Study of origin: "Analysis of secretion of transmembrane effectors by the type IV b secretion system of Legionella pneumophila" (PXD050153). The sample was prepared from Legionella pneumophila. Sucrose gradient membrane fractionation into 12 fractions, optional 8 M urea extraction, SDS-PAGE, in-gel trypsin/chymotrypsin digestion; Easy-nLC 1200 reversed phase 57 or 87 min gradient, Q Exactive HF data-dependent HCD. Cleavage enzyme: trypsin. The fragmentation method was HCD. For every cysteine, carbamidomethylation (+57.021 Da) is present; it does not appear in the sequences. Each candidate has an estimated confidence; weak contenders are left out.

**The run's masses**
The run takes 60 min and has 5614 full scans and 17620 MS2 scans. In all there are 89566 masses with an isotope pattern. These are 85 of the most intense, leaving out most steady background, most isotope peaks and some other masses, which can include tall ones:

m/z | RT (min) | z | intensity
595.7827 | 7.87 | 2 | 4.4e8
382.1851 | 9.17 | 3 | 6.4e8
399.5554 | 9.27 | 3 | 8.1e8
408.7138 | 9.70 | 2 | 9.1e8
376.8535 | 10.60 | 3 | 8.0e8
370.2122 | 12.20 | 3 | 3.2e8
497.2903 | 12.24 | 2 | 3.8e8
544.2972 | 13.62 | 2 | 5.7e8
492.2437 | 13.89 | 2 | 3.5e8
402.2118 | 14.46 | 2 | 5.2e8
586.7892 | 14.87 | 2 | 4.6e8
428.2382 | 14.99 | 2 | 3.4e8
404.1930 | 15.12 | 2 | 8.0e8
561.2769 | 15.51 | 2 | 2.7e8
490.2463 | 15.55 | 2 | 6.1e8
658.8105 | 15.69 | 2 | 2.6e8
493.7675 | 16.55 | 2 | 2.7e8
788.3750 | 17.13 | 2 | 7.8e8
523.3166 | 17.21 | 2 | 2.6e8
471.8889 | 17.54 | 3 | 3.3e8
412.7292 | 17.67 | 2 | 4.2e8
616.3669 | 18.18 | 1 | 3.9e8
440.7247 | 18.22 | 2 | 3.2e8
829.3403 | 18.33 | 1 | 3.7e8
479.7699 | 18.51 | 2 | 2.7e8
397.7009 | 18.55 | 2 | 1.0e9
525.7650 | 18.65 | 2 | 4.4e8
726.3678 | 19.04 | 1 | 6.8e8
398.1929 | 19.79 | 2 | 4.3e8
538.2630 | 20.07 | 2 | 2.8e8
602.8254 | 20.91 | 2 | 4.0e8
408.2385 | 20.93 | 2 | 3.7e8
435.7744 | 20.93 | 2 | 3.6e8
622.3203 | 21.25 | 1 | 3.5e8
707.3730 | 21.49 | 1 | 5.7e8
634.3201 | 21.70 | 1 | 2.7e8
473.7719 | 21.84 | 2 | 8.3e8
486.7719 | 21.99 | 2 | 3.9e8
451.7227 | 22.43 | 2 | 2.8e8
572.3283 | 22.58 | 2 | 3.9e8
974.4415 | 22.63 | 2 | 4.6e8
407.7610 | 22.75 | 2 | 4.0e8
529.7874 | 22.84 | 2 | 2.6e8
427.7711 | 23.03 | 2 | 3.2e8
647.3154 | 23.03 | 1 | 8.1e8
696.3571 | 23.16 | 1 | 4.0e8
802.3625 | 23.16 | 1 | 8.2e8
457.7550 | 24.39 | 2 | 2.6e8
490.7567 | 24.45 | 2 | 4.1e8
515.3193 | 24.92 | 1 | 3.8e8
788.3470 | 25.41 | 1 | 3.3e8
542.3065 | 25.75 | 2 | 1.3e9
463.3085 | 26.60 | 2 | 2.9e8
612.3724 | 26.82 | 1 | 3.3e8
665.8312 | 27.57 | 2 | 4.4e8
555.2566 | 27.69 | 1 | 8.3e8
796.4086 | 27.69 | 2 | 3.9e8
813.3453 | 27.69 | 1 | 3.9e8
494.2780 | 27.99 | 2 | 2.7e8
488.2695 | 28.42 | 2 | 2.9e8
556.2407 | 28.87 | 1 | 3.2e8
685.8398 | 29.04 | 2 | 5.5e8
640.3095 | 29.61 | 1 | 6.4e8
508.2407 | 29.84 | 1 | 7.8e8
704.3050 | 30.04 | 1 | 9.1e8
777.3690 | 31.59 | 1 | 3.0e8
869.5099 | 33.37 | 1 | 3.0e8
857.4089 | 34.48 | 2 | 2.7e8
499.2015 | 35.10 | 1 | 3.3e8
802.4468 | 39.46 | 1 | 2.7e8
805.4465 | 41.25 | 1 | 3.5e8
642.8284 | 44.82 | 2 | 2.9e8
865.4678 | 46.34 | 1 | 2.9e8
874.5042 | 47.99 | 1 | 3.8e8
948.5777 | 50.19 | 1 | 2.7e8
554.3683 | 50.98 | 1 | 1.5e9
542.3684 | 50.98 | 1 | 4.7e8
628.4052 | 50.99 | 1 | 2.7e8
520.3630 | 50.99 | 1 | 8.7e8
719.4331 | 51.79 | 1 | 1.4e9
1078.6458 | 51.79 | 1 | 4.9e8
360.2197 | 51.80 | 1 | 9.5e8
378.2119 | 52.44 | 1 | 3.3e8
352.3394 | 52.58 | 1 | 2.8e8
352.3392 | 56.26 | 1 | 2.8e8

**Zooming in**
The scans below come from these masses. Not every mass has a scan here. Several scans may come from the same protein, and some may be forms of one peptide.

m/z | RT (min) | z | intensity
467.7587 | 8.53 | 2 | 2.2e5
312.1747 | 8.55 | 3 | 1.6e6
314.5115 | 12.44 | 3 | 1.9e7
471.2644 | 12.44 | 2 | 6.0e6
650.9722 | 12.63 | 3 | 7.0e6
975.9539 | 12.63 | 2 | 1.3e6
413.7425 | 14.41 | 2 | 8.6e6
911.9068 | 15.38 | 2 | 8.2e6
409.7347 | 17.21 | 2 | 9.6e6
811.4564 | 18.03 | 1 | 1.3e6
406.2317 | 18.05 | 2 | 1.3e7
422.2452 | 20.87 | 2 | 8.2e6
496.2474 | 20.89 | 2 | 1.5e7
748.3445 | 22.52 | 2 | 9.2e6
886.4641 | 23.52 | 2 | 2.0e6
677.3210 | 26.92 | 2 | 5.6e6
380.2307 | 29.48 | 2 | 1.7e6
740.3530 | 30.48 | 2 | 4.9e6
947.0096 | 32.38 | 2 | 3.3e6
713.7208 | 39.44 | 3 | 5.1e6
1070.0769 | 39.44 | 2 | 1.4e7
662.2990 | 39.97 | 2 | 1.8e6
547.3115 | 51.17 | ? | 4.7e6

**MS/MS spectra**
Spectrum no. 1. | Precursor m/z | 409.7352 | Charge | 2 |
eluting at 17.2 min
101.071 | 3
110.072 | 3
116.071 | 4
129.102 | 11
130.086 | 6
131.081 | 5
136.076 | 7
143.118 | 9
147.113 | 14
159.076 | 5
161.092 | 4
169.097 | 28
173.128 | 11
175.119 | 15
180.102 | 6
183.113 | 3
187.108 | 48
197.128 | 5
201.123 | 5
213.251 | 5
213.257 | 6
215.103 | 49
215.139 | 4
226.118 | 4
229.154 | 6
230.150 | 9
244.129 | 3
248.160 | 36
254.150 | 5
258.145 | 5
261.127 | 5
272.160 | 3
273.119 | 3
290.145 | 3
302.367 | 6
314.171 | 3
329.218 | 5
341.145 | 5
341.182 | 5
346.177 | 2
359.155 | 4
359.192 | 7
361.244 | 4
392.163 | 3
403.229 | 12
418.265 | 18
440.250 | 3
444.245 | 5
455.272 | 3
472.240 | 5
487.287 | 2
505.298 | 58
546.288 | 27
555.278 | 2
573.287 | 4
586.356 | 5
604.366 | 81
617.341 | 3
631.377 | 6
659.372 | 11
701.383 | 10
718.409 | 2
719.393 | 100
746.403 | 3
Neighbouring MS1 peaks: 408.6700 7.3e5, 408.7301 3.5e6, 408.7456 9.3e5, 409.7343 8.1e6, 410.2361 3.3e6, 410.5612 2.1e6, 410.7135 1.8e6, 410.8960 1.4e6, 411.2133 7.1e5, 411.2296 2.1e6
Match: VDVSGLTK
Conf.: firm
Not ruled out: none
Protein: Large ribosomal subunit protein uL3 (rplC, Q5ZYP3)
Identified fragments: 129.10 -> y1-H2O+, 130.09 -> y1-NH3+, 147.11 -> y1+, 187.11 -> a2+, 197.13 -> internal LT-H2O, 201.12 -> y4-NH3++, 215.10 -> b2+, 215.14 -> internal LT, 226.12 -> internal VSG-H2O, 230.15 -> y2-H2O+, 244.13 -> internal VSG, 248.16 -> y2+, 254.15 -> internal GLT-H2O, 258.15 -> internal SGL, 272.16 -> internal GLT, 314.17 -> b3+, 359.16 -> internal DVSG, 359.19 -> internal SGLT, 361.24 -> y3+, 418.27 -> y4+, 487.29 -> y5-H2O+, 505.30 -> y5+, 586.36 -> y6-H2O+, 604.37 -> y6+, 701.38 -> y7-H2O+, 719.39 -> y7+

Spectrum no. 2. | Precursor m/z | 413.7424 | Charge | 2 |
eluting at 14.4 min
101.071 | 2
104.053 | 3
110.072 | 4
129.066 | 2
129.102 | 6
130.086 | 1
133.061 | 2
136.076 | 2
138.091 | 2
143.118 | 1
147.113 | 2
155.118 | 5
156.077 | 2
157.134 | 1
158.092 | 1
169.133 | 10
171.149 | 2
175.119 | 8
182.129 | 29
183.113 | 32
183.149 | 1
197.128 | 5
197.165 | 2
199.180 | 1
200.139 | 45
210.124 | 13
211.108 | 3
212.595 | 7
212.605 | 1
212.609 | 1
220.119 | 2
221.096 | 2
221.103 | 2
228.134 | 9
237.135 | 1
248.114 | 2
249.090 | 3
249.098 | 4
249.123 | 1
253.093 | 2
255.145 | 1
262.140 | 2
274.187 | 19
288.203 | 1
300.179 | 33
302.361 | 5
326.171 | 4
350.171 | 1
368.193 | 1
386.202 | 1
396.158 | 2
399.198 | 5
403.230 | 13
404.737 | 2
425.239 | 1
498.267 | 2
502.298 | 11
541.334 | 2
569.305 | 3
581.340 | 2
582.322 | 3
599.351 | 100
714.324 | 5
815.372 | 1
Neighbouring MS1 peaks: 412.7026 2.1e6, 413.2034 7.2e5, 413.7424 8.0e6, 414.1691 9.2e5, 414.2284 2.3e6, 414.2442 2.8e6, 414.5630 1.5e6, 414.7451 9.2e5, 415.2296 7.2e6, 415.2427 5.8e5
Match: QVPVEVR
Conf.: firm
Not ruled out: none
Protein: Small ribosomal subunit protein uS7 (rpsG, Q5ZYP7)
Identified fragments: 101.07 -> a1+, 158.09 -> y1-NH3+, 169.13 -> internal VP-CO, 175.12 -> y1+, 197.13 -> internal VP, 200.14 -> a2+, 210.12 -> b2-H2O+, 211.11 -> b2-NH3+, 228.13 -> b2+, 274.19 -> y2+, 300.18 -> y5++, 326.17 -> internal PVE, 386.20 -> y3-NH3+, 403.23 -> y3+, 404.74 -> parent-H2O++, 425.24 -> internal VPVE, 502.30 -> y4+, 581.34 -> y5-H2O+, 582.32 -> y5-NH3+, 599.35 -> y5+

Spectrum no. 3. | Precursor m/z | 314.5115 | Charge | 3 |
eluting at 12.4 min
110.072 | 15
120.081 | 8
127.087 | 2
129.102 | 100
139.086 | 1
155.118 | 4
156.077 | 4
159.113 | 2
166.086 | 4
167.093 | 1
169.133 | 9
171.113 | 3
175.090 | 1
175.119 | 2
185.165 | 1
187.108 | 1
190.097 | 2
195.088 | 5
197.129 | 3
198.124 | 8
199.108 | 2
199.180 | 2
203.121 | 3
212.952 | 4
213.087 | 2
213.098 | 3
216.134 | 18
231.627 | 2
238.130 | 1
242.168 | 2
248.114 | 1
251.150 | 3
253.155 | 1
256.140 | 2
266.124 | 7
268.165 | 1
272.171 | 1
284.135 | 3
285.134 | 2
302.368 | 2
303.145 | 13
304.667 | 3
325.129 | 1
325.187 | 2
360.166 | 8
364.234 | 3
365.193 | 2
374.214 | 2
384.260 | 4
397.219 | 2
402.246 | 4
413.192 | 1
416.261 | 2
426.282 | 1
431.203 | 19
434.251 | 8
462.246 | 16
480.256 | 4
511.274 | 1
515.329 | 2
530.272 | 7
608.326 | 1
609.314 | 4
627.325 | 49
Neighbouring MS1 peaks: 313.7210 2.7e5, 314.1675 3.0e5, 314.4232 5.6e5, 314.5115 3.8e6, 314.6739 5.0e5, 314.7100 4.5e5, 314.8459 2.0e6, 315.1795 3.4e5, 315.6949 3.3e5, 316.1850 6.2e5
Match: VSKPVAGHF
Conf.: firm
Not ruled out: none
Protein: Large ribosomal subunit protein uL3 (rplC, Q5ZYP3)
Identified fragments: 110.07 -> immonium H, 120.08 -> immonium F, 159.11 -> a2+, 166.09 -> y1+, 187.11 -> b2+, 266.12 -> internal AGH, 268.17 -> internal PVA, 285.13 -> y2-H2O+, 303.15 -> y2+, 325.19 -> internal PVAG, 360.17 -> y3+, 365.19 -> internal VAGH, 413.19 -> y4-H2O+, 431.20 -> y4+, 462.25 -> internal PVAGH, 530.27 -> y5+, 627.33 -> y6+

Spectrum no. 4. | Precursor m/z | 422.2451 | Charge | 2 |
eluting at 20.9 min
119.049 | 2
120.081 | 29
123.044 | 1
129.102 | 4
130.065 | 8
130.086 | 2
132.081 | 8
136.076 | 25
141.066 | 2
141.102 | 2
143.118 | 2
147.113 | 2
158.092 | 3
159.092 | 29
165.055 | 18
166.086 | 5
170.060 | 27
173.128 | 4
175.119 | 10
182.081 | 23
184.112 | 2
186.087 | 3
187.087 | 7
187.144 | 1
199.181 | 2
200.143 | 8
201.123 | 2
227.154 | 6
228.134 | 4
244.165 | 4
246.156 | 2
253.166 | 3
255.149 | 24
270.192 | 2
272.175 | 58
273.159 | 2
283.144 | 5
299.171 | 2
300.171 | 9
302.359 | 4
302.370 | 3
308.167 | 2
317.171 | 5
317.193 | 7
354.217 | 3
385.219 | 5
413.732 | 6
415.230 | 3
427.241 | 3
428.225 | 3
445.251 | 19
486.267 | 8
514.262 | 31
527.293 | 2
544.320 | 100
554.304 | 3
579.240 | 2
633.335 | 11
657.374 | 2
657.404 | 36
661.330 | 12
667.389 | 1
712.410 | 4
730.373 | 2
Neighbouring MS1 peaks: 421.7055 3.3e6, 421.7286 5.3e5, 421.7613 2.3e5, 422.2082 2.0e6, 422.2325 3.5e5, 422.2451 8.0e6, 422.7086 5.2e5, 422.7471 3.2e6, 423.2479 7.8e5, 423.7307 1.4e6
Match: WIVQAAR
Conf.: firm
Not ruled out: none
Protein: Small ribosomal subunit protein uS7 (rpsG, Q5ZYP7)
Identified fragments: 158.09 -> y1-NH3+, 159.09 -> immonium W, 175.12 -> y1+, 228.13 -> internal VQ, 246.16 -> y2+, 272.18 -> a2+, 299.17 -> internal VQA, 300.17 -> b2+, 317.19 -> y3+, 413.73 -> parent-NH3++, 427.24 -> y4-H2O+, 428.23 -> y4-NH3+, 445.25 -> y4+, 527.29 -> b4+, 544.32 -> y5+, 657.40 -> y6+

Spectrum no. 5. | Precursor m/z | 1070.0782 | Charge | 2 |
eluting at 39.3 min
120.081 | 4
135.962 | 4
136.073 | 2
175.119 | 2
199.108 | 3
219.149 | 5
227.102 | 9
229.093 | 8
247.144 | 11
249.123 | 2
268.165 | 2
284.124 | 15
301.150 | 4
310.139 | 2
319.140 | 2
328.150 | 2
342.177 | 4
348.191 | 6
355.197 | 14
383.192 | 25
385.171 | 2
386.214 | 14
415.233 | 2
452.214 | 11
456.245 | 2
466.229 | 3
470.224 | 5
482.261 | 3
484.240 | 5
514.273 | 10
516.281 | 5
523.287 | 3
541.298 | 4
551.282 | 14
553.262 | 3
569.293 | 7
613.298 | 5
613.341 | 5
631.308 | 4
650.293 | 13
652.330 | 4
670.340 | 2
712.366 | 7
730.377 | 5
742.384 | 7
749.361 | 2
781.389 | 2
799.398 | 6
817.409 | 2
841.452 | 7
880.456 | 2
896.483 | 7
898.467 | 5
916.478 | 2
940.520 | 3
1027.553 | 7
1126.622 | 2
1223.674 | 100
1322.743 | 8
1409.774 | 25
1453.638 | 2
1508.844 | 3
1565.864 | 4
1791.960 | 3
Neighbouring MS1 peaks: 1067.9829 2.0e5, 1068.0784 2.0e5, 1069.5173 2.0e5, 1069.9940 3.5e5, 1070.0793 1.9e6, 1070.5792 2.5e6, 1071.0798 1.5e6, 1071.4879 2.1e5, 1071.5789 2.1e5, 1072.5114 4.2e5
Match: VFTPEGVSVPVSVVEVQPNR
Conf.: firm
Not ruled out: none
Protein: Large ribosomal subunit protein uL3 (rplC, Q5ZYP3)
Identified fragments: 120.08 -> immonium F, 175.12 -> y1+, 199.11 -> internal TP, 219.15 -> a2+, 227.10 -> internal PE, 247.14 -> b2+, 249.12 -> internal FT, 284.12 -> internal PEG, 310.14 -> internal TPE-H2O, 328.15 -> internal TPE, 348.19 -> b3+, 383.19 -> internal PEGV, 385.17 -> internal TPEG, 386.21 -> y3+, 456.25 -> internal VEVQ, 470.22 -> internal PEGVS, 514.27 -> y4+, 569.29 -> internal PEGVSV, 613.30 -> b6-H2O+, 613.34 -> y5+, 631.31 -> b6+, 712.37 -> b7-H2O+, 730.38 -> b7+, 742.38 -> y6+, 799.40 -> b8-H2O+, 817.41 -> b8+, 841.45 -> y7+, 896.48 -> y17++, 898.47 -> b9-H2O+, 916.48 -> b9+, 940.52 -> y8+, 1027.55 -> y9+, 1126.62 -> y10+, 1223.67 -> y11+, 1322.74 -> y12+, 1409.77 -> y13+, 1508.84 -> y14+, 1565.86 -> y15+, 1791.96 -> y17+

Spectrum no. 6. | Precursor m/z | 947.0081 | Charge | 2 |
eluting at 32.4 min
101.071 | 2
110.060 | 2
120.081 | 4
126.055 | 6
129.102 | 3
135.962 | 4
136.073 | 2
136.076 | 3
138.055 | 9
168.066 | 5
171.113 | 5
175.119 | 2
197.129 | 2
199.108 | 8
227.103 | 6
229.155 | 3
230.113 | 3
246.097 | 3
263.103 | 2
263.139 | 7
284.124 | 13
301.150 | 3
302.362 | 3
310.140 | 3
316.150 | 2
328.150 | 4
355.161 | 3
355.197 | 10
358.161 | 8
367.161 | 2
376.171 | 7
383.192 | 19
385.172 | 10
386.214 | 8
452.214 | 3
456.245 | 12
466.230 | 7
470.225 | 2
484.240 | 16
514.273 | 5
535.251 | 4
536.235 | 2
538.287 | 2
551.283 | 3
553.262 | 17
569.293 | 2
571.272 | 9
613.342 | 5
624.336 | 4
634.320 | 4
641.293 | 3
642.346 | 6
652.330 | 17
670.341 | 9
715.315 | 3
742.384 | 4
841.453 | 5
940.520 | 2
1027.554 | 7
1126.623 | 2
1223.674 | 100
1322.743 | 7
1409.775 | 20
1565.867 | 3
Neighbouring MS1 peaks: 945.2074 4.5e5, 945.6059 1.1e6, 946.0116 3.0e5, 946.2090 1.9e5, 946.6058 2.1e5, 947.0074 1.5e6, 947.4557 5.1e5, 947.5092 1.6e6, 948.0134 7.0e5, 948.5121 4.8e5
Compared with scan 5, the neutral mass is about 246.14 Da lighter. Recurring here: scan 5's y7+, y8+, y9+, y10+, y11+, y12+, y13+ and y15+. Moved by the same mass: that scan's b6+ to 385.17 (b4+ here), b7+ to 484.24 (b5+ here), b8+ to 571.27 (b6+ here), b9+ to 670.34 (b7+ here).
Match: TPEGVSVPVSVVEVQPNR
Conf.: firm
Not ruled out: none
Protein: Large ribosomal subunit protein uL3 (rplC, Q5ZYP3)
Identified fragments: 101.07 -> immonium Q, 171.11 -> a2+, 175.12 -> y1+, 197.13 -> internal VP, 199.11 -> b2+, 227.10 -> internal PE, 284.12 -> internal PEG, 310.14 -> b3-H2O+, 328.15 -> b3+, 367.16 -> b4-H2O+, 383.19 -> internal PEGV, 385.17 -> b4+, 386.21 -> y3+, 456.25 -> a5+, 466.23 -> b5-H2O+, 470.23 -> internal PEGVS, 484.24 -> b5+, 514.27 -> y4+, 553.26 -> b6-H2O+, 569.29 -> internal PEGVSV, 571.27 -> b6+, 613.34 -> y5+, 642.35 -> a7+, 652.33 -> b7-H2O+, 670.34 -> b7+, 742.38 -> y6+, 841.45 -> y7+, 940.52 -> y8+, 1027.55 -> y9+, 1126.62 -> y10+, 1223.67 -> y11+, 1322.74 -> y12+, 1409.78 -> y13+, 1565.87 -> y15+

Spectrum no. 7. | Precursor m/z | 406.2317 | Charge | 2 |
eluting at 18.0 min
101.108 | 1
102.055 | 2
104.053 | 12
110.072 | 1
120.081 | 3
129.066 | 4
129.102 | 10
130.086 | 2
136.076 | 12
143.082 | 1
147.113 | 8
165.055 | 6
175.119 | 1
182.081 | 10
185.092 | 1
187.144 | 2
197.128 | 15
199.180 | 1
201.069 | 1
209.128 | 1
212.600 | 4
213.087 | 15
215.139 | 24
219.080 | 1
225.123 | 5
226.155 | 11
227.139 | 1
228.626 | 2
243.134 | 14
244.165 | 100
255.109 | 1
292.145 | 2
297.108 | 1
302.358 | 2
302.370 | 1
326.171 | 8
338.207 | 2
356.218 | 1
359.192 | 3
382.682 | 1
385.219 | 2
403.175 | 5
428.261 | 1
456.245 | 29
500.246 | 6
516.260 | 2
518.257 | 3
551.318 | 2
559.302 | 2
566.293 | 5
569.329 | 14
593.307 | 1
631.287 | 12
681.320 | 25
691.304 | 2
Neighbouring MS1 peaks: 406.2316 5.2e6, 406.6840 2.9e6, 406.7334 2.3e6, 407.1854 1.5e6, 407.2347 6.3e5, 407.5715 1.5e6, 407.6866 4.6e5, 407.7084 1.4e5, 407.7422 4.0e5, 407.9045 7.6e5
Match: EILPDPK
Conf.: firm
Not ruled out: none
Protein: Small ribosomal subunit protein uS7 (rpsG, Q5ZYP7)
Identified fragments: 101.11 -> immonium K, 102.06 -> a1+, 129.10 -> y1-H2O+, 130.09 -> y1-NH3+, 147.11 -> y1+, 185.09 -> internal PD-CO, 213.09 -> internal PD, 215.14 -> a2+, 225.12 -> b2-H2O+, 226.16 -> y2-H2O+, 227.14 -> y2-NH3+, 228.63 -> y4++, 243.13 -> b2+, 244.17 -> y2+, 326.17 -> internal LPD, 338.21 -> b3-H2O+, 356.22 -> b3+, 359.19 -> y3+, 456.25 -> y4+, 551.32 -> y5-H2O+, 569.33 -> y5+

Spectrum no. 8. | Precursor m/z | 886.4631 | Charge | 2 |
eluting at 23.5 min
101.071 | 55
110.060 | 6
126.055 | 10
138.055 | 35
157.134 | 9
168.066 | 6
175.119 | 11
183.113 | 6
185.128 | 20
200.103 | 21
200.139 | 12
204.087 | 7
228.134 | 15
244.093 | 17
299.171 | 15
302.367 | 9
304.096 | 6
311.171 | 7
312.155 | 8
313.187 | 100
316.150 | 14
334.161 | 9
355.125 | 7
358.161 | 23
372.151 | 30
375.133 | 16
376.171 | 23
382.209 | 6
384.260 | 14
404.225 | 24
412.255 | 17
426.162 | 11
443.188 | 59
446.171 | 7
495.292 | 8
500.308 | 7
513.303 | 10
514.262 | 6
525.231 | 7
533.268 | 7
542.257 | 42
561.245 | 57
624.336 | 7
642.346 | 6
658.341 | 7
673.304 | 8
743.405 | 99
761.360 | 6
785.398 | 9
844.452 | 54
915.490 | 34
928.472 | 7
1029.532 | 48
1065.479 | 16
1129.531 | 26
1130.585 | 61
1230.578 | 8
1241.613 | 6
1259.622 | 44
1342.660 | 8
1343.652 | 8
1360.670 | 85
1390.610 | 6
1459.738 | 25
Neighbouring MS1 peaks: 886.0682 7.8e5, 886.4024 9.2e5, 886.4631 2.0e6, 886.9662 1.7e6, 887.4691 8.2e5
Match: LAQVTETNATPLESAAR
Conf.: firm
Not ruled out: none
Protein: Amino acid permease (JBK99_11195, A0AAN5Q329)
Identified fragments: 101.07 -> immonium Q, 157.13 -> a2+, 175.12 -> y1+, 185.13 -> b2+, 200.10 -> internal AQ, 200.14 -> internal QV-CO, 228.13 -> internal QV, 299.17 -> internal AQV, 313.19 -> b3+, 384.26 -> a4+, 404.23 -> y4+, 412.26 -> b4+, 495.29 -> b5-H2O+, 513.30 -> b5+, 533.27 -> y5+, 624.34 -> b6-H2O+, 642.35 -> b6+, 785.40 -> y15-H2O++, 844.45 -> y8+, 915.49 -> y9+, 928.47 -> b9+, 1130.59 -> y11+, 1241.61 -> y12-H2O+, 1259.62 -> y12+, 1342.66 -> y13-H2O+, 1343.65 -> y13-NH3+, 1360.67 -> y13+, 1459.74 -> y14+

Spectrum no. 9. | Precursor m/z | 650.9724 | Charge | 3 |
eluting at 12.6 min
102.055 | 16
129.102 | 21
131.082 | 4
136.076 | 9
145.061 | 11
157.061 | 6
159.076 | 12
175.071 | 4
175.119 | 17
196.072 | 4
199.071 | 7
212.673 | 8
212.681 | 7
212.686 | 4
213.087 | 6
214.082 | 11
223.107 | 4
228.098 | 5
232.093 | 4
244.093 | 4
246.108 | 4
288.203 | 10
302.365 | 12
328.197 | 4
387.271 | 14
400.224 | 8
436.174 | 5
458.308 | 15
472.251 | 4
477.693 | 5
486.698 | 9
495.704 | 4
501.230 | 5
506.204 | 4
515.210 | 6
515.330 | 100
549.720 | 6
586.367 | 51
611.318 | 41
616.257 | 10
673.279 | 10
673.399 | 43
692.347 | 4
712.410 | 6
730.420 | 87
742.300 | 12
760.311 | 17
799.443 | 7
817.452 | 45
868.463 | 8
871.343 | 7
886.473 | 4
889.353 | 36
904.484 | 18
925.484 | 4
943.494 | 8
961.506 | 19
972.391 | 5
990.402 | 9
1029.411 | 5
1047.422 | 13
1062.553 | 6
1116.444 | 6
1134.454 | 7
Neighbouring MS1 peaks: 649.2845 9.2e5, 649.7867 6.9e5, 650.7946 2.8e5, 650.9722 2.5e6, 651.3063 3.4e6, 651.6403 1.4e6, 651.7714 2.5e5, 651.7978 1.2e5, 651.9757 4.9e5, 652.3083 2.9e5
Match: KNEEDGSETGSSGSAGAVLR
Conf.: firm
Not ruled out: none
Protein: Small ribosomal subunit protein uS7 (rpsG, Q5ZYP7)
Identified fragments: 102.06 -> immonium E, 131.08 -> internal TG-CO, 145.06 -> internal GS, 157.06 -> internal SS-H2O, 159.08 -> internal TG, 175.07 -> internal SS, 175.12 -> y1+, 214.08 -> internal GSS-H2O, 228.10 -> internal TGS-H2O, 232.09 -> internal GSS, 244.09 -> internal NE, 246.11 -> internal TGS, 288.20 -> y2+, 328.20 -> y7-H2O++, 387.27 -> y3+, 400.22 -> y9-H2O++, 436.17 -> b8-H2O++, 458.31 -> y4+, 472.25 -> y11-H2O++, 486.70 -> b9-H2O++, 495.70 -> b9++, 501.23 -> b4+, 515.21 -> b10-H2O++, 515.33 -> y5+, 586.37 -> y6+, 616.26 -> b5+, 673.28 -> b6+, 673.40 -> y7+, 712.41 -> y8-H2O+, 730.42 -> y8+, 742.30 -> b7-H2O+, 760.31 -> b7+, 799.44 -> y9-H2O+, 817.45 -> y9+, 871.34 -> b8-H2O+, 886.47 -> y10-H2O+, 889.35 -> b8+, 904.48 -> y10+, 943.49 -> y11-H2O+, 961.51 -> y11+, 972.39 -> b9-H2O+, 990.40 -> b9+, 1029.41 -> b10-H2O+, 1047.42 -> b10+, 1062.55 -> y12+, 1116.44 -> b11-H2O+, 1134.45 -> b11+

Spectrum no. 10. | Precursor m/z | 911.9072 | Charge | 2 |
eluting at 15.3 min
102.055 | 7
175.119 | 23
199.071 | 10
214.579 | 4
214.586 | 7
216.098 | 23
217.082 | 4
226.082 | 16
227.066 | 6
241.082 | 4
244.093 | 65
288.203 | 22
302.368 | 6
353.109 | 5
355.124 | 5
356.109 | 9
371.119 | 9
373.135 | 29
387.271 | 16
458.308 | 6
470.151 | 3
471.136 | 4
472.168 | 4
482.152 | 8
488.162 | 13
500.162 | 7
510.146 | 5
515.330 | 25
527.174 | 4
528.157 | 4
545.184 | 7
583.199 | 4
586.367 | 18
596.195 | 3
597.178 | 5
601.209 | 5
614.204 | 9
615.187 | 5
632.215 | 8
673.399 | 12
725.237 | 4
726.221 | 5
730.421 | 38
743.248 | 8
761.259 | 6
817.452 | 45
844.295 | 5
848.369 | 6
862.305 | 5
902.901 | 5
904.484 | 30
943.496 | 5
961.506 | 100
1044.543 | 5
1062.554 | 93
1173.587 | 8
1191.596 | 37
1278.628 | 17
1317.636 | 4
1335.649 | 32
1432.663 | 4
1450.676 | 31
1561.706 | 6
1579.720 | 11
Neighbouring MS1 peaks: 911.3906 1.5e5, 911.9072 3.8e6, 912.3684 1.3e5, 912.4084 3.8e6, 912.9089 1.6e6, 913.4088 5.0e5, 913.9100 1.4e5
Relative to scan 9, this peptide measures about 128.10 Da lighter. The peaks in common include scan 9's y5+, y6+, y7+, y8+, y9+, y10+, y11+ and y12+. Shifted by that mass: that scan's b4+ to 373.14 (b3+ here), b5+ to 488.16 (b4+ here), b6+ to 545.18 (b5+ here), b7+ to 632.22 (b6+ here), b8+ to 761.26 (b7+ here).
Match: NEEDGSETGSSGSAGAVLR
Conf.: firm
Not ruled out: none
Protein: Small ribosomal subunit protein uS7 (rpsG, Q5ZYP7)
Identified fragments: 102.06 -> immonium E, 175.12 -> y1+, 199.07 -> internal SE-H2O, 216.10 -> a2+, 217.08 -> internal SE, 226.08 -> b2-H2O+, 227.07 -> b2-NH3+, 244.09 -> b2+, 288.20 -> y2+, 355.12 -> b3-H2O+, 356.11 -> b3-NH3+, 373.14 -> b3+, 387.27 -> y3+, 458.31 -> y4+, 470.15 -> b4-H2O+, 471.14 -> b4-NH3+, 488.16 -> b4+, 515.33 -> y5+, 527.17 -> b5-H2O+, 528.16 -> b5-NH3+, 545.18 -> b5+, 586.37 -> y6+, 614.20 -> b6-H2O+, 615.19 -> b6-NH3+, 632.22 -> b6+, 673.40 -> y7+, 730.42 -> y8+, 743.25 -> b7-H2O+, 761.26 -> b7+, 817.45 -> y9+, 844.30 -> b8-H2O+, 862.31 -> b8+, 902.90 -> parent-H2O++, 904.48 -> y10+, 943.50 -> y11-H2O+, 961.51 -> y11+, 1044.54 -> y12-H2O+, 1062.55 -> y12+, 1173.59 -> y13-H2O+, 1191.60 -> y13+, 1278.63 -> y14+, 1317.64 -> y15-H2O+, 1335.65 -> y15+, 1432.66 -> y16-H2O+, 1450.68 -> y16+, 1561.71 -> y17-H2O+, 1579.72 -> y17+

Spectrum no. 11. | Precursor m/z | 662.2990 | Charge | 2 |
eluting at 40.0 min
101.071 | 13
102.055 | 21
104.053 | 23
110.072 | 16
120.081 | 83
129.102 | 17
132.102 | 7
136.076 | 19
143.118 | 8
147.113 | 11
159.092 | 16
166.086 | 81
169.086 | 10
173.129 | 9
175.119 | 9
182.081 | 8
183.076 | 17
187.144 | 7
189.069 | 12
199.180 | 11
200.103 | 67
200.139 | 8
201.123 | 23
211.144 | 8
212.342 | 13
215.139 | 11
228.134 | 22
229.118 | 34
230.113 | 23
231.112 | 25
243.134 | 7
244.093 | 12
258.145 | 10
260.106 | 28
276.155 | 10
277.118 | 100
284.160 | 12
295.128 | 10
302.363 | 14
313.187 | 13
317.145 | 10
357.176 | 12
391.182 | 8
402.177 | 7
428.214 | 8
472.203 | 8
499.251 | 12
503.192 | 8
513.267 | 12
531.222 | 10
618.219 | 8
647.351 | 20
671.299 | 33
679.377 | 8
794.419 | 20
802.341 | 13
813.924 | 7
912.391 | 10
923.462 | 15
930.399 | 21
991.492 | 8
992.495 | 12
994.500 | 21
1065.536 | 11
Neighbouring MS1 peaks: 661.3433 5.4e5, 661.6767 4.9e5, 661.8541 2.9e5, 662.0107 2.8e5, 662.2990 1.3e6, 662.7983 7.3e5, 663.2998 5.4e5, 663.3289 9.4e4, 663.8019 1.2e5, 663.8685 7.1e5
Match: AQIDAGDMQVEF
Conf.: firm
Not ruled out: none
Protein: Large ribosomal subunit protein uL3 (rplC, Q5ZYP3)
Identified fragments: 101.07 -> immonium Q, 102.06 -> immonium E, 104.05 -> immonium M, 120.08 -> immonium F, 166.09 -> y1+, 183.08 -> b2-NH3+, 200.10 -> b2+, 200.14 -> internal QV-CO, 201.12 -> internal ID-CO, 228.13 -> internal QV, 229.12 -> internal ID, 244.09 -> internal DAG, 260.11 -> internal MQ, 277.12 -> y2-H2O+, 295.13 -> y2+, 313.19 -> b3+, 357.18 -> internal QID, 428.21 -> b4+, 499.25 -> b5+, 671.30 -> b7+, 802.34 -> b8+, 912.39 -> b9-H2O+, 930.40 -> b9+

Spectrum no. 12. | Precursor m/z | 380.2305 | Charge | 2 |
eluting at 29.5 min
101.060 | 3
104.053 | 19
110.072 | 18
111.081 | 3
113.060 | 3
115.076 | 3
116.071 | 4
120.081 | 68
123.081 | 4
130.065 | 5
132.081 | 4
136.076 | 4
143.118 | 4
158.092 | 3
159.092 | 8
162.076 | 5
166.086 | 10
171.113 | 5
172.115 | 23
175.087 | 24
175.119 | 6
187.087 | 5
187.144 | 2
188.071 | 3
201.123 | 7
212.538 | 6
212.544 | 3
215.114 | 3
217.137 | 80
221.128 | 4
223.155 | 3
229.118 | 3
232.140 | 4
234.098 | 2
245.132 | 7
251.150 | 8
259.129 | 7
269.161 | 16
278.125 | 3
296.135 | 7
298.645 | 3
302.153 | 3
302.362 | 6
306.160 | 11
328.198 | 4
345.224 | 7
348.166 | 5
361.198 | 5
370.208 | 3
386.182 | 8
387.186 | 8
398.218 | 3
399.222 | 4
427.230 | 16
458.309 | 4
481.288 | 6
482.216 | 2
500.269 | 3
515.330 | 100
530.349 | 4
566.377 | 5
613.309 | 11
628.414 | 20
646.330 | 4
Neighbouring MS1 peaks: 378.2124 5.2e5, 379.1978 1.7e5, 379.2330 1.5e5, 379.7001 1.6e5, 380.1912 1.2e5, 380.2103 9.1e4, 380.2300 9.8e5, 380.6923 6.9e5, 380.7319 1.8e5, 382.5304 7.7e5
Match: MIGLLGR
Conf.: firm
Not ruled out: none
Protein: Large ribosomal subunit protein uL3 (rplC, Q5ZYP3)
Identified fragments: 104.05 -> immonium M, 143.12 -> internal IG-CO, 158.09 -> y1-NH3+, 171.11 -> internal IG, 175.12 -> y1+, 215.11 -> y2-NH3+, 217.14 -> a2+, 232.14 -> y2+, 245.13 -> b2+, 302.15 -> b3+, 328.20 -> y3-NH3+, 345.22 -> y3+, 458.31 -> y4+, 515.33 -> y5+, 628.41 -> y6+

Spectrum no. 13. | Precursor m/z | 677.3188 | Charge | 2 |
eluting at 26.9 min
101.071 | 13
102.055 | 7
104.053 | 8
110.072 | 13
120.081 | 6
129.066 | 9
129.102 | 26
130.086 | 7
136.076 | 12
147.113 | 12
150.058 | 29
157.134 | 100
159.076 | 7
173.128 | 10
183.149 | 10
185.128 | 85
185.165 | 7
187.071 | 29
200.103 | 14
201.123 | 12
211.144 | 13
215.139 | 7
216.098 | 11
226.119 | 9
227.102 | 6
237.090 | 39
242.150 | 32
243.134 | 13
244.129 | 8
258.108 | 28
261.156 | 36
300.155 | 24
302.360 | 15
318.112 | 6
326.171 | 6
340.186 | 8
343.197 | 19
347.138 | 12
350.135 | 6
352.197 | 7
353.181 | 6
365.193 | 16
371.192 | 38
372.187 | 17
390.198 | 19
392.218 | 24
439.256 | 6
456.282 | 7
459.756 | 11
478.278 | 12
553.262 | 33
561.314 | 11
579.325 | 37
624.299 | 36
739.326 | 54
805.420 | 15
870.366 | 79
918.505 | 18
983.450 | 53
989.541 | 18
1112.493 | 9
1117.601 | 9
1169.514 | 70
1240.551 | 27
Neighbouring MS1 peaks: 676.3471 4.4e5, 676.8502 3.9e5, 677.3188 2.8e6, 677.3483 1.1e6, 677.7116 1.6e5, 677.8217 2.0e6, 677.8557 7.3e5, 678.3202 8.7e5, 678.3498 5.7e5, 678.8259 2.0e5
Match: LAGELMDAYENK
Conf.: firm
Not ruled out: none
Protein: Small ribosomal subunit protein uS7 (rpsG, Q5ZYP7)
Identified fragments: 101.07 -> internal AG-CO, 102.06 -> immonium E, 104.05 -> immonium M, 129.07 -> internal AG, 129.10 -> y1-H2O+, 130.09 -> y1-NH3+, 136.08 -> immonium Y, 147.11 -> y1+, 157.13 -> a2+, 159.08 -> internal GE-CO, 185.13 -> b2+, 187.07 -> internal GE, 215.14 -> internal EL-CO, 242.15 -> b3+, 243.13 -> internal EL, 244.13 -> y2-NH3+, 258.11 -> internal AGE, 261.16 -> y2+, 300.16 -> internal GEL, 318.11 -> internal MDA, 343.20 -> a4+, 350.14 -> internal DAY, 353.18 -> b4-H2O+, 371.19 -> b4+, 372.19 -> y3-H2O+, 390.20 -> y3+, 553.26 -> y4+, 624.30 -> y5+, 739.33 -> y6+, 870.37 -> y7+, 983.45 -> y8+, 1112.49 -> y9+, 1169.51 -> y10+, 1240.55 -> y11+

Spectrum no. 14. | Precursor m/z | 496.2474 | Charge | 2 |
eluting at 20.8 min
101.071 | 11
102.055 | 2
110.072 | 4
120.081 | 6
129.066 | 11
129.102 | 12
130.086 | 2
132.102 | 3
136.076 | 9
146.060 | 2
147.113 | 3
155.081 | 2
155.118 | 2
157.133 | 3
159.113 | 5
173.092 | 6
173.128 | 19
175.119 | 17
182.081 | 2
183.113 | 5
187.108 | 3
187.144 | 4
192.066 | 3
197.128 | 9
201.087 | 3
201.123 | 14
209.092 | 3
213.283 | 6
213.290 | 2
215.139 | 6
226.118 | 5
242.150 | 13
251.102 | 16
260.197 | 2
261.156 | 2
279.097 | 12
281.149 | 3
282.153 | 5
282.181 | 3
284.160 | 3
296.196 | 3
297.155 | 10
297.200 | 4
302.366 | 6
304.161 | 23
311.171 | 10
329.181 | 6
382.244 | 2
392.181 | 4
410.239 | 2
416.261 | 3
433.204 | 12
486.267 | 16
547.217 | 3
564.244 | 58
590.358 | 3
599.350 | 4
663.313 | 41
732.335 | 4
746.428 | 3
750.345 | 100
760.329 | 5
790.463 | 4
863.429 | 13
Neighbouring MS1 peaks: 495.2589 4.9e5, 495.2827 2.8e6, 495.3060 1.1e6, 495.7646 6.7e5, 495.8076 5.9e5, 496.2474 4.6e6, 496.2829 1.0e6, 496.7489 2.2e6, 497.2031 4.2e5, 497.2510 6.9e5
Match: GALSVMEER
Conf.: firm
Not ruled out: none
Protein: Small ribosomal subunit protein uS7 (rpsG, Q5ZYP7)
Identified fragments: 101.07 -> a2+, 102.06 -> immonium E, 129.07 -> b2+, 159.11 -> internal SV-CO, 173.13 -> internal LS-CO, 175.12 -> y1+, 183.11 -> internal LS-H2O, 187.11 -> internal SV, 201.12 -> internal LS, 242.15 -> b3+, 304.16 -> y2+, 311.17 -> b4-H2O+, 329.18 -> b4+, 410.24 -> b5-H2O+, 433.20 -> y3+, 547.22 -> y4-NH3+, 564.24 -> y4+, 663.31 -> y5+, 732.34 -> y6-H2O+, 750.35 -> y6+, 863.43 -> y7+

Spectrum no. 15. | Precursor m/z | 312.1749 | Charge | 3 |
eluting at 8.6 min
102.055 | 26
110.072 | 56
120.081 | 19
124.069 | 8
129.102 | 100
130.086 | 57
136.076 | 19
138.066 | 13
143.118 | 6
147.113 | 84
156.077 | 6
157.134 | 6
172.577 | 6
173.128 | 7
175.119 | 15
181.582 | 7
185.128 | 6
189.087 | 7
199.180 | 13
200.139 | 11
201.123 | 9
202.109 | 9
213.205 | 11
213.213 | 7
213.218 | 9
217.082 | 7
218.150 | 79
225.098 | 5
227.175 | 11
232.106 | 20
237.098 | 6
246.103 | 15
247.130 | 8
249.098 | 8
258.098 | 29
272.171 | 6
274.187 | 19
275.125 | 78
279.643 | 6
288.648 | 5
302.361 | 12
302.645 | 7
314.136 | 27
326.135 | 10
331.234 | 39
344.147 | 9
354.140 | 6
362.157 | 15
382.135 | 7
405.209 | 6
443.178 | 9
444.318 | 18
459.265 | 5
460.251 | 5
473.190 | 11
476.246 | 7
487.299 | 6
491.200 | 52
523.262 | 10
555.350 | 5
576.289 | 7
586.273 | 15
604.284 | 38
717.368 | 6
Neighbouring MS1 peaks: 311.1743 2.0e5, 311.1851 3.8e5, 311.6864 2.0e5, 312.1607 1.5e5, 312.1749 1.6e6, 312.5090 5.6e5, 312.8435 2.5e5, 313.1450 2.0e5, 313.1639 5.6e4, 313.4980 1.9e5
Match: HHSELLAK
Conf.: firm
Not ruled out: none
Protein: Small ribosomal subunit protein uS7 (rpsG, Q5ZYP7)
Identified fragments: 102.06 -> immonium E, 110.07 -> immonium H, 129.10 -> y1-H2O+, 130.09 -> y1-NH3+, 138.07 -> b2++, 147.11 -> y1+, 157.13 -> internal LA-CO, 172.58 -> b3-H2O++, 181.58 -> b3++, 185.13 -> internal LA, 189.09 -> internal SE-CO, 199.18 -> internal LL-CO, 200.14 -> y2-H2O+, 201.12 -> y2-NH3+, 217.08 -> internal SE, 218.15 -> y2+, 225.10 -> internal HS, 227.18 -> internal LL, 237.10 -> b4-H2O++, 246.10 -> b4++, 247.13 -> a2+, 275.13 -> b2+, 302.65 -> b5++, 331.23 -> y3+, 344.15 -> b3-H2O+, 354.14 -> internal HSE, 362.16 -> b3+, 444.32 -> y4+, 473.19 -> b4-H2O+, 491.20 -> b4+, 555.35 -> y5-H2O+, 576.29 -> a5+, 586.27 -> b5-H2O+, 604.28 -> b5+, 717.37 -> b6+

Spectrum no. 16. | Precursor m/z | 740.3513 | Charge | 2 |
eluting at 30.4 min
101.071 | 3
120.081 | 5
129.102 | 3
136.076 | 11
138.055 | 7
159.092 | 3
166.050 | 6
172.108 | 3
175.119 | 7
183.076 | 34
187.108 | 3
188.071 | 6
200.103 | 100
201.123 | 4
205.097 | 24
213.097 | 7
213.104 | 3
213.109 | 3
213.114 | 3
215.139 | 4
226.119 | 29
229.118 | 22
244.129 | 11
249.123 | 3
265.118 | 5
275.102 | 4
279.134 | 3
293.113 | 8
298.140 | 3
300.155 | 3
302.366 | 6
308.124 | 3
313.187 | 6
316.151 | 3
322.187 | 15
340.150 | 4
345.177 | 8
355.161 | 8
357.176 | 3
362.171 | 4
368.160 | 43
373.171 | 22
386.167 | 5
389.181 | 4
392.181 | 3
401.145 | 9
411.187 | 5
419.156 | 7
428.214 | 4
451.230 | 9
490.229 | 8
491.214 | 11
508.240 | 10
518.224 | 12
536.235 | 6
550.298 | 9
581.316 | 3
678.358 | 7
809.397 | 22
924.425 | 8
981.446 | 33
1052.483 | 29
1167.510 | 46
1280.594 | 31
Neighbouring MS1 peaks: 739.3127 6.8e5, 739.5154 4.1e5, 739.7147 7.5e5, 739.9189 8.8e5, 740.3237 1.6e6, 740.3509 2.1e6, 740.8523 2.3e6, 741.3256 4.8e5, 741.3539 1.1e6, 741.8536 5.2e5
Against scan 11, the neutral mass is about 156.10 Da heavier. Shared peaks include that scan's b2+, b3+ and b4+. Shifted by that mass: that scan's y1+ to 322.19 (y2+ here), y2+ to 451.23 (y3+ here).
Match: AQIDAGDMQVEFR
Conf.: firm
Not ruled out: none
Protein: Large ribosomal subunit protein uL3 (rplC, Q5ZYP3)
Identified fragments: 101.07 -> immonium Q, 120.08 -> immonium F, 172.11 -> a2+, 175.12 -> y1+, 183.08 -> b2-NH3+, 200.10 -> b2+, 201.12 -> internal ID-CO, 229.12 -> internal ID, 300.16 -> internal IDA, 313.19 -> b3+, 322.19 -> y2+, 357.18 -> internal QID, 411.19 -> b4-NH3+, 428.21 -> b4+, 451.23 -> y3+, 550.30 -> y4+, 678.36 -> y5+, 809.40 -> y6+, 924.43 -> y7+, 981.45 -> y8+, 1052.48 -> y9+, 1167.51 -> y10+, 1280.59 -> y11+

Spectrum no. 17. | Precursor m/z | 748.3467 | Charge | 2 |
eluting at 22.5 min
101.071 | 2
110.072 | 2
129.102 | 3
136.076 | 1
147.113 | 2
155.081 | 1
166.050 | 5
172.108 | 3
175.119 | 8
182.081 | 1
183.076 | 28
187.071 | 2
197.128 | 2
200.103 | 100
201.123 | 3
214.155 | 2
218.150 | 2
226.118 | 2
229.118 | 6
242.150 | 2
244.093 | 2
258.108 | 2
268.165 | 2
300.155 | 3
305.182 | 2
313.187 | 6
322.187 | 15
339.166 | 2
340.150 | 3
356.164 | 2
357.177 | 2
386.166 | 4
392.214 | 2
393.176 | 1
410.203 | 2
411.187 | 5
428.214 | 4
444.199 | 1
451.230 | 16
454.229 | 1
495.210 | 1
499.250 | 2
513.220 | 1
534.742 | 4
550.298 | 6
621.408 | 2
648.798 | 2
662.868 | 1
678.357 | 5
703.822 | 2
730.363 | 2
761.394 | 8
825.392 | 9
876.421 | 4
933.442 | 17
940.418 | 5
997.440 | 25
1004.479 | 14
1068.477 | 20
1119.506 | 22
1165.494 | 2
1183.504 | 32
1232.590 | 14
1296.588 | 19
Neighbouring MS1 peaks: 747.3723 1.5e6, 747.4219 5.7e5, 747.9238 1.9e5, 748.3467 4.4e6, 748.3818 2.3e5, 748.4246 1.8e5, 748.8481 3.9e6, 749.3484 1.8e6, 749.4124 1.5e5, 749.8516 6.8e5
Compared with scan 16, the neutral mass is about 15.99 Da heavier. Shared peaks include that scan's b2+, b3+, b4+, y1+, y2+, y3+, y4+ and y5+. Moved by the same mass: that scan's y6+ to 825.39, y7+ to 940.42, y8+ to 997.44, y9+ to 1068.48, y10+ to 1183.50.
Match: AQIDAGDM[+15.9949]QVEFR
Conf.: firm
Not ruled out: none
Protein: Large ribosomal subunit protein uL3 (rplC, Q5ZYP3)
Identified fragments: 101.07 -> immonium Q, 172.11 -> a2+, 175.12 -> y1+, 183.08 -> b2-NH3+, 187.07 -> internal DA, 200.10 -> b2+, 201.12 -> internal ID-CO, 214.16 -> internal QI-CO, 229.12 -> internal ID, 242.15 -> internal QI, 244.09 -> internal DAG, 300.16 -> internal IDA, 313.19 -> b3+, 322.19 -> y2+, 357.18 -> internal QID, 410.20 -> b4-H2O+, 411.19 -> b4-NH3+, 428.21 -> b4+, 451.23 -> y3+, 499.25 -> b5+, 534.74 -> y9++, 550.30 -> y4+, 648.80 -> y11++, 678.36 -> y5+, 703.82 -> y12-H2O++, 761.39 -> y6-CH4SO+, 825.39 -> y6+, 876.42 -> y7-CH4SO+, 933.44 -> y8-CH4SO+, 940.42 -> y7+, 997.44 -> y8+, 1004.48 -> y9-CH4SO+, 1068.48 -> y9+, 1119.51 -> y10-CH4SO+, 1165.49 -> y10-H2O+, 1183.50 -> y10+, 1232.59 -> y11-CH4SO+, 1296.59 -> y11+

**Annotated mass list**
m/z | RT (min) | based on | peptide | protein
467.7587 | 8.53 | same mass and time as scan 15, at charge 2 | HHSELLAK | rpsG
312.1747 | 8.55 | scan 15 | HHSELLAK | rpsG
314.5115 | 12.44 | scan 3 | VSKPVAGHF | rplC
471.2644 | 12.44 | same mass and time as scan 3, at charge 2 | VSKPVAGHF | rplC
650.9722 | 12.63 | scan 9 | KNEEDGSETGSSGSAGAVLR | rpsG
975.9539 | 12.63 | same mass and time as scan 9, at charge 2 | KNEEDGSETGSSGSAGAVLR | rpsG
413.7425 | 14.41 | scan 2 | QVPVEVR | rpsG
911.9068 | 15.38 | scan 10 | NEEDGSETGSSGSAGAVLR | rpsG
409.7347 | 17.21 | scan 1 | VDVSGLTK | rplC
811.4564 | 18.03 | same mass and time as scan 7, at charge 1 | EILPDPK | rpsG
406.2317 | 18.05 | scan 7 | EILPDPK | rpsG
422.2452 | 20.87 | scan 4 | WIVQAAR | rpsG
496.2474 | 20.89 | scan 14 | GALSVMEER | rpsG
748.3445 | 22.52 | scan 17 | AQIDAGDM[+15.9949]QVEFR | rplC
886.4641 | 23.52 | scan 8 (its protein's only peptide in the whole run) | LAQVTETNATPLESAAR | Amino acid permease (A0AAN5Q329) (rests on one peptide)
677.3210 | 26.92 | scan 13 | LAGELMDAYENK | rpsG
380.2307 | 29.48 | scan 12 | MIGLLGR | rplC
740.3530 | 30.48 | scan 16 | AQIDAGDMQVEFR | rplC
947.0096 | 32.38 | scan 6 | TPEGVSVPVSVVEVQPNR | rplC
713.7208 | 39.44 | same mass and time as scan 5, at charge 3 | VFTPEGVSVPVSVVEVQPNR | rplC
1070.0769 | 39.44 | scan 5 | VFTPEGVSVPVSVVEVQPNR | rplC
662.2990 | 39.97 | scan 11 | AQIDAGDMQVEF | rplC
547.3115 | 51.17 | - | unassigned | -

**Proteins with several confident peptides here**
- Scans 1, 3, 5, 6, 11, 12, 16 and 17: 7 peptides of Large ribosomal subunit protein uL3 (rplC, Q5ZYP3). These scans cover residues 2-8, 15-34, 61-69, 72-84 and 109-116 of its 216 residues.
- Scans 2, 4, 7, 9, 10, 13, 14 and 15: 8 peptides of Small ribosomal subunit protein uS7 (rpsG, Q5ZYP7). These scans cover residues 11-25, 45-53, 59-78, 104-110, 121-127 and 138-149 of its 175 residues.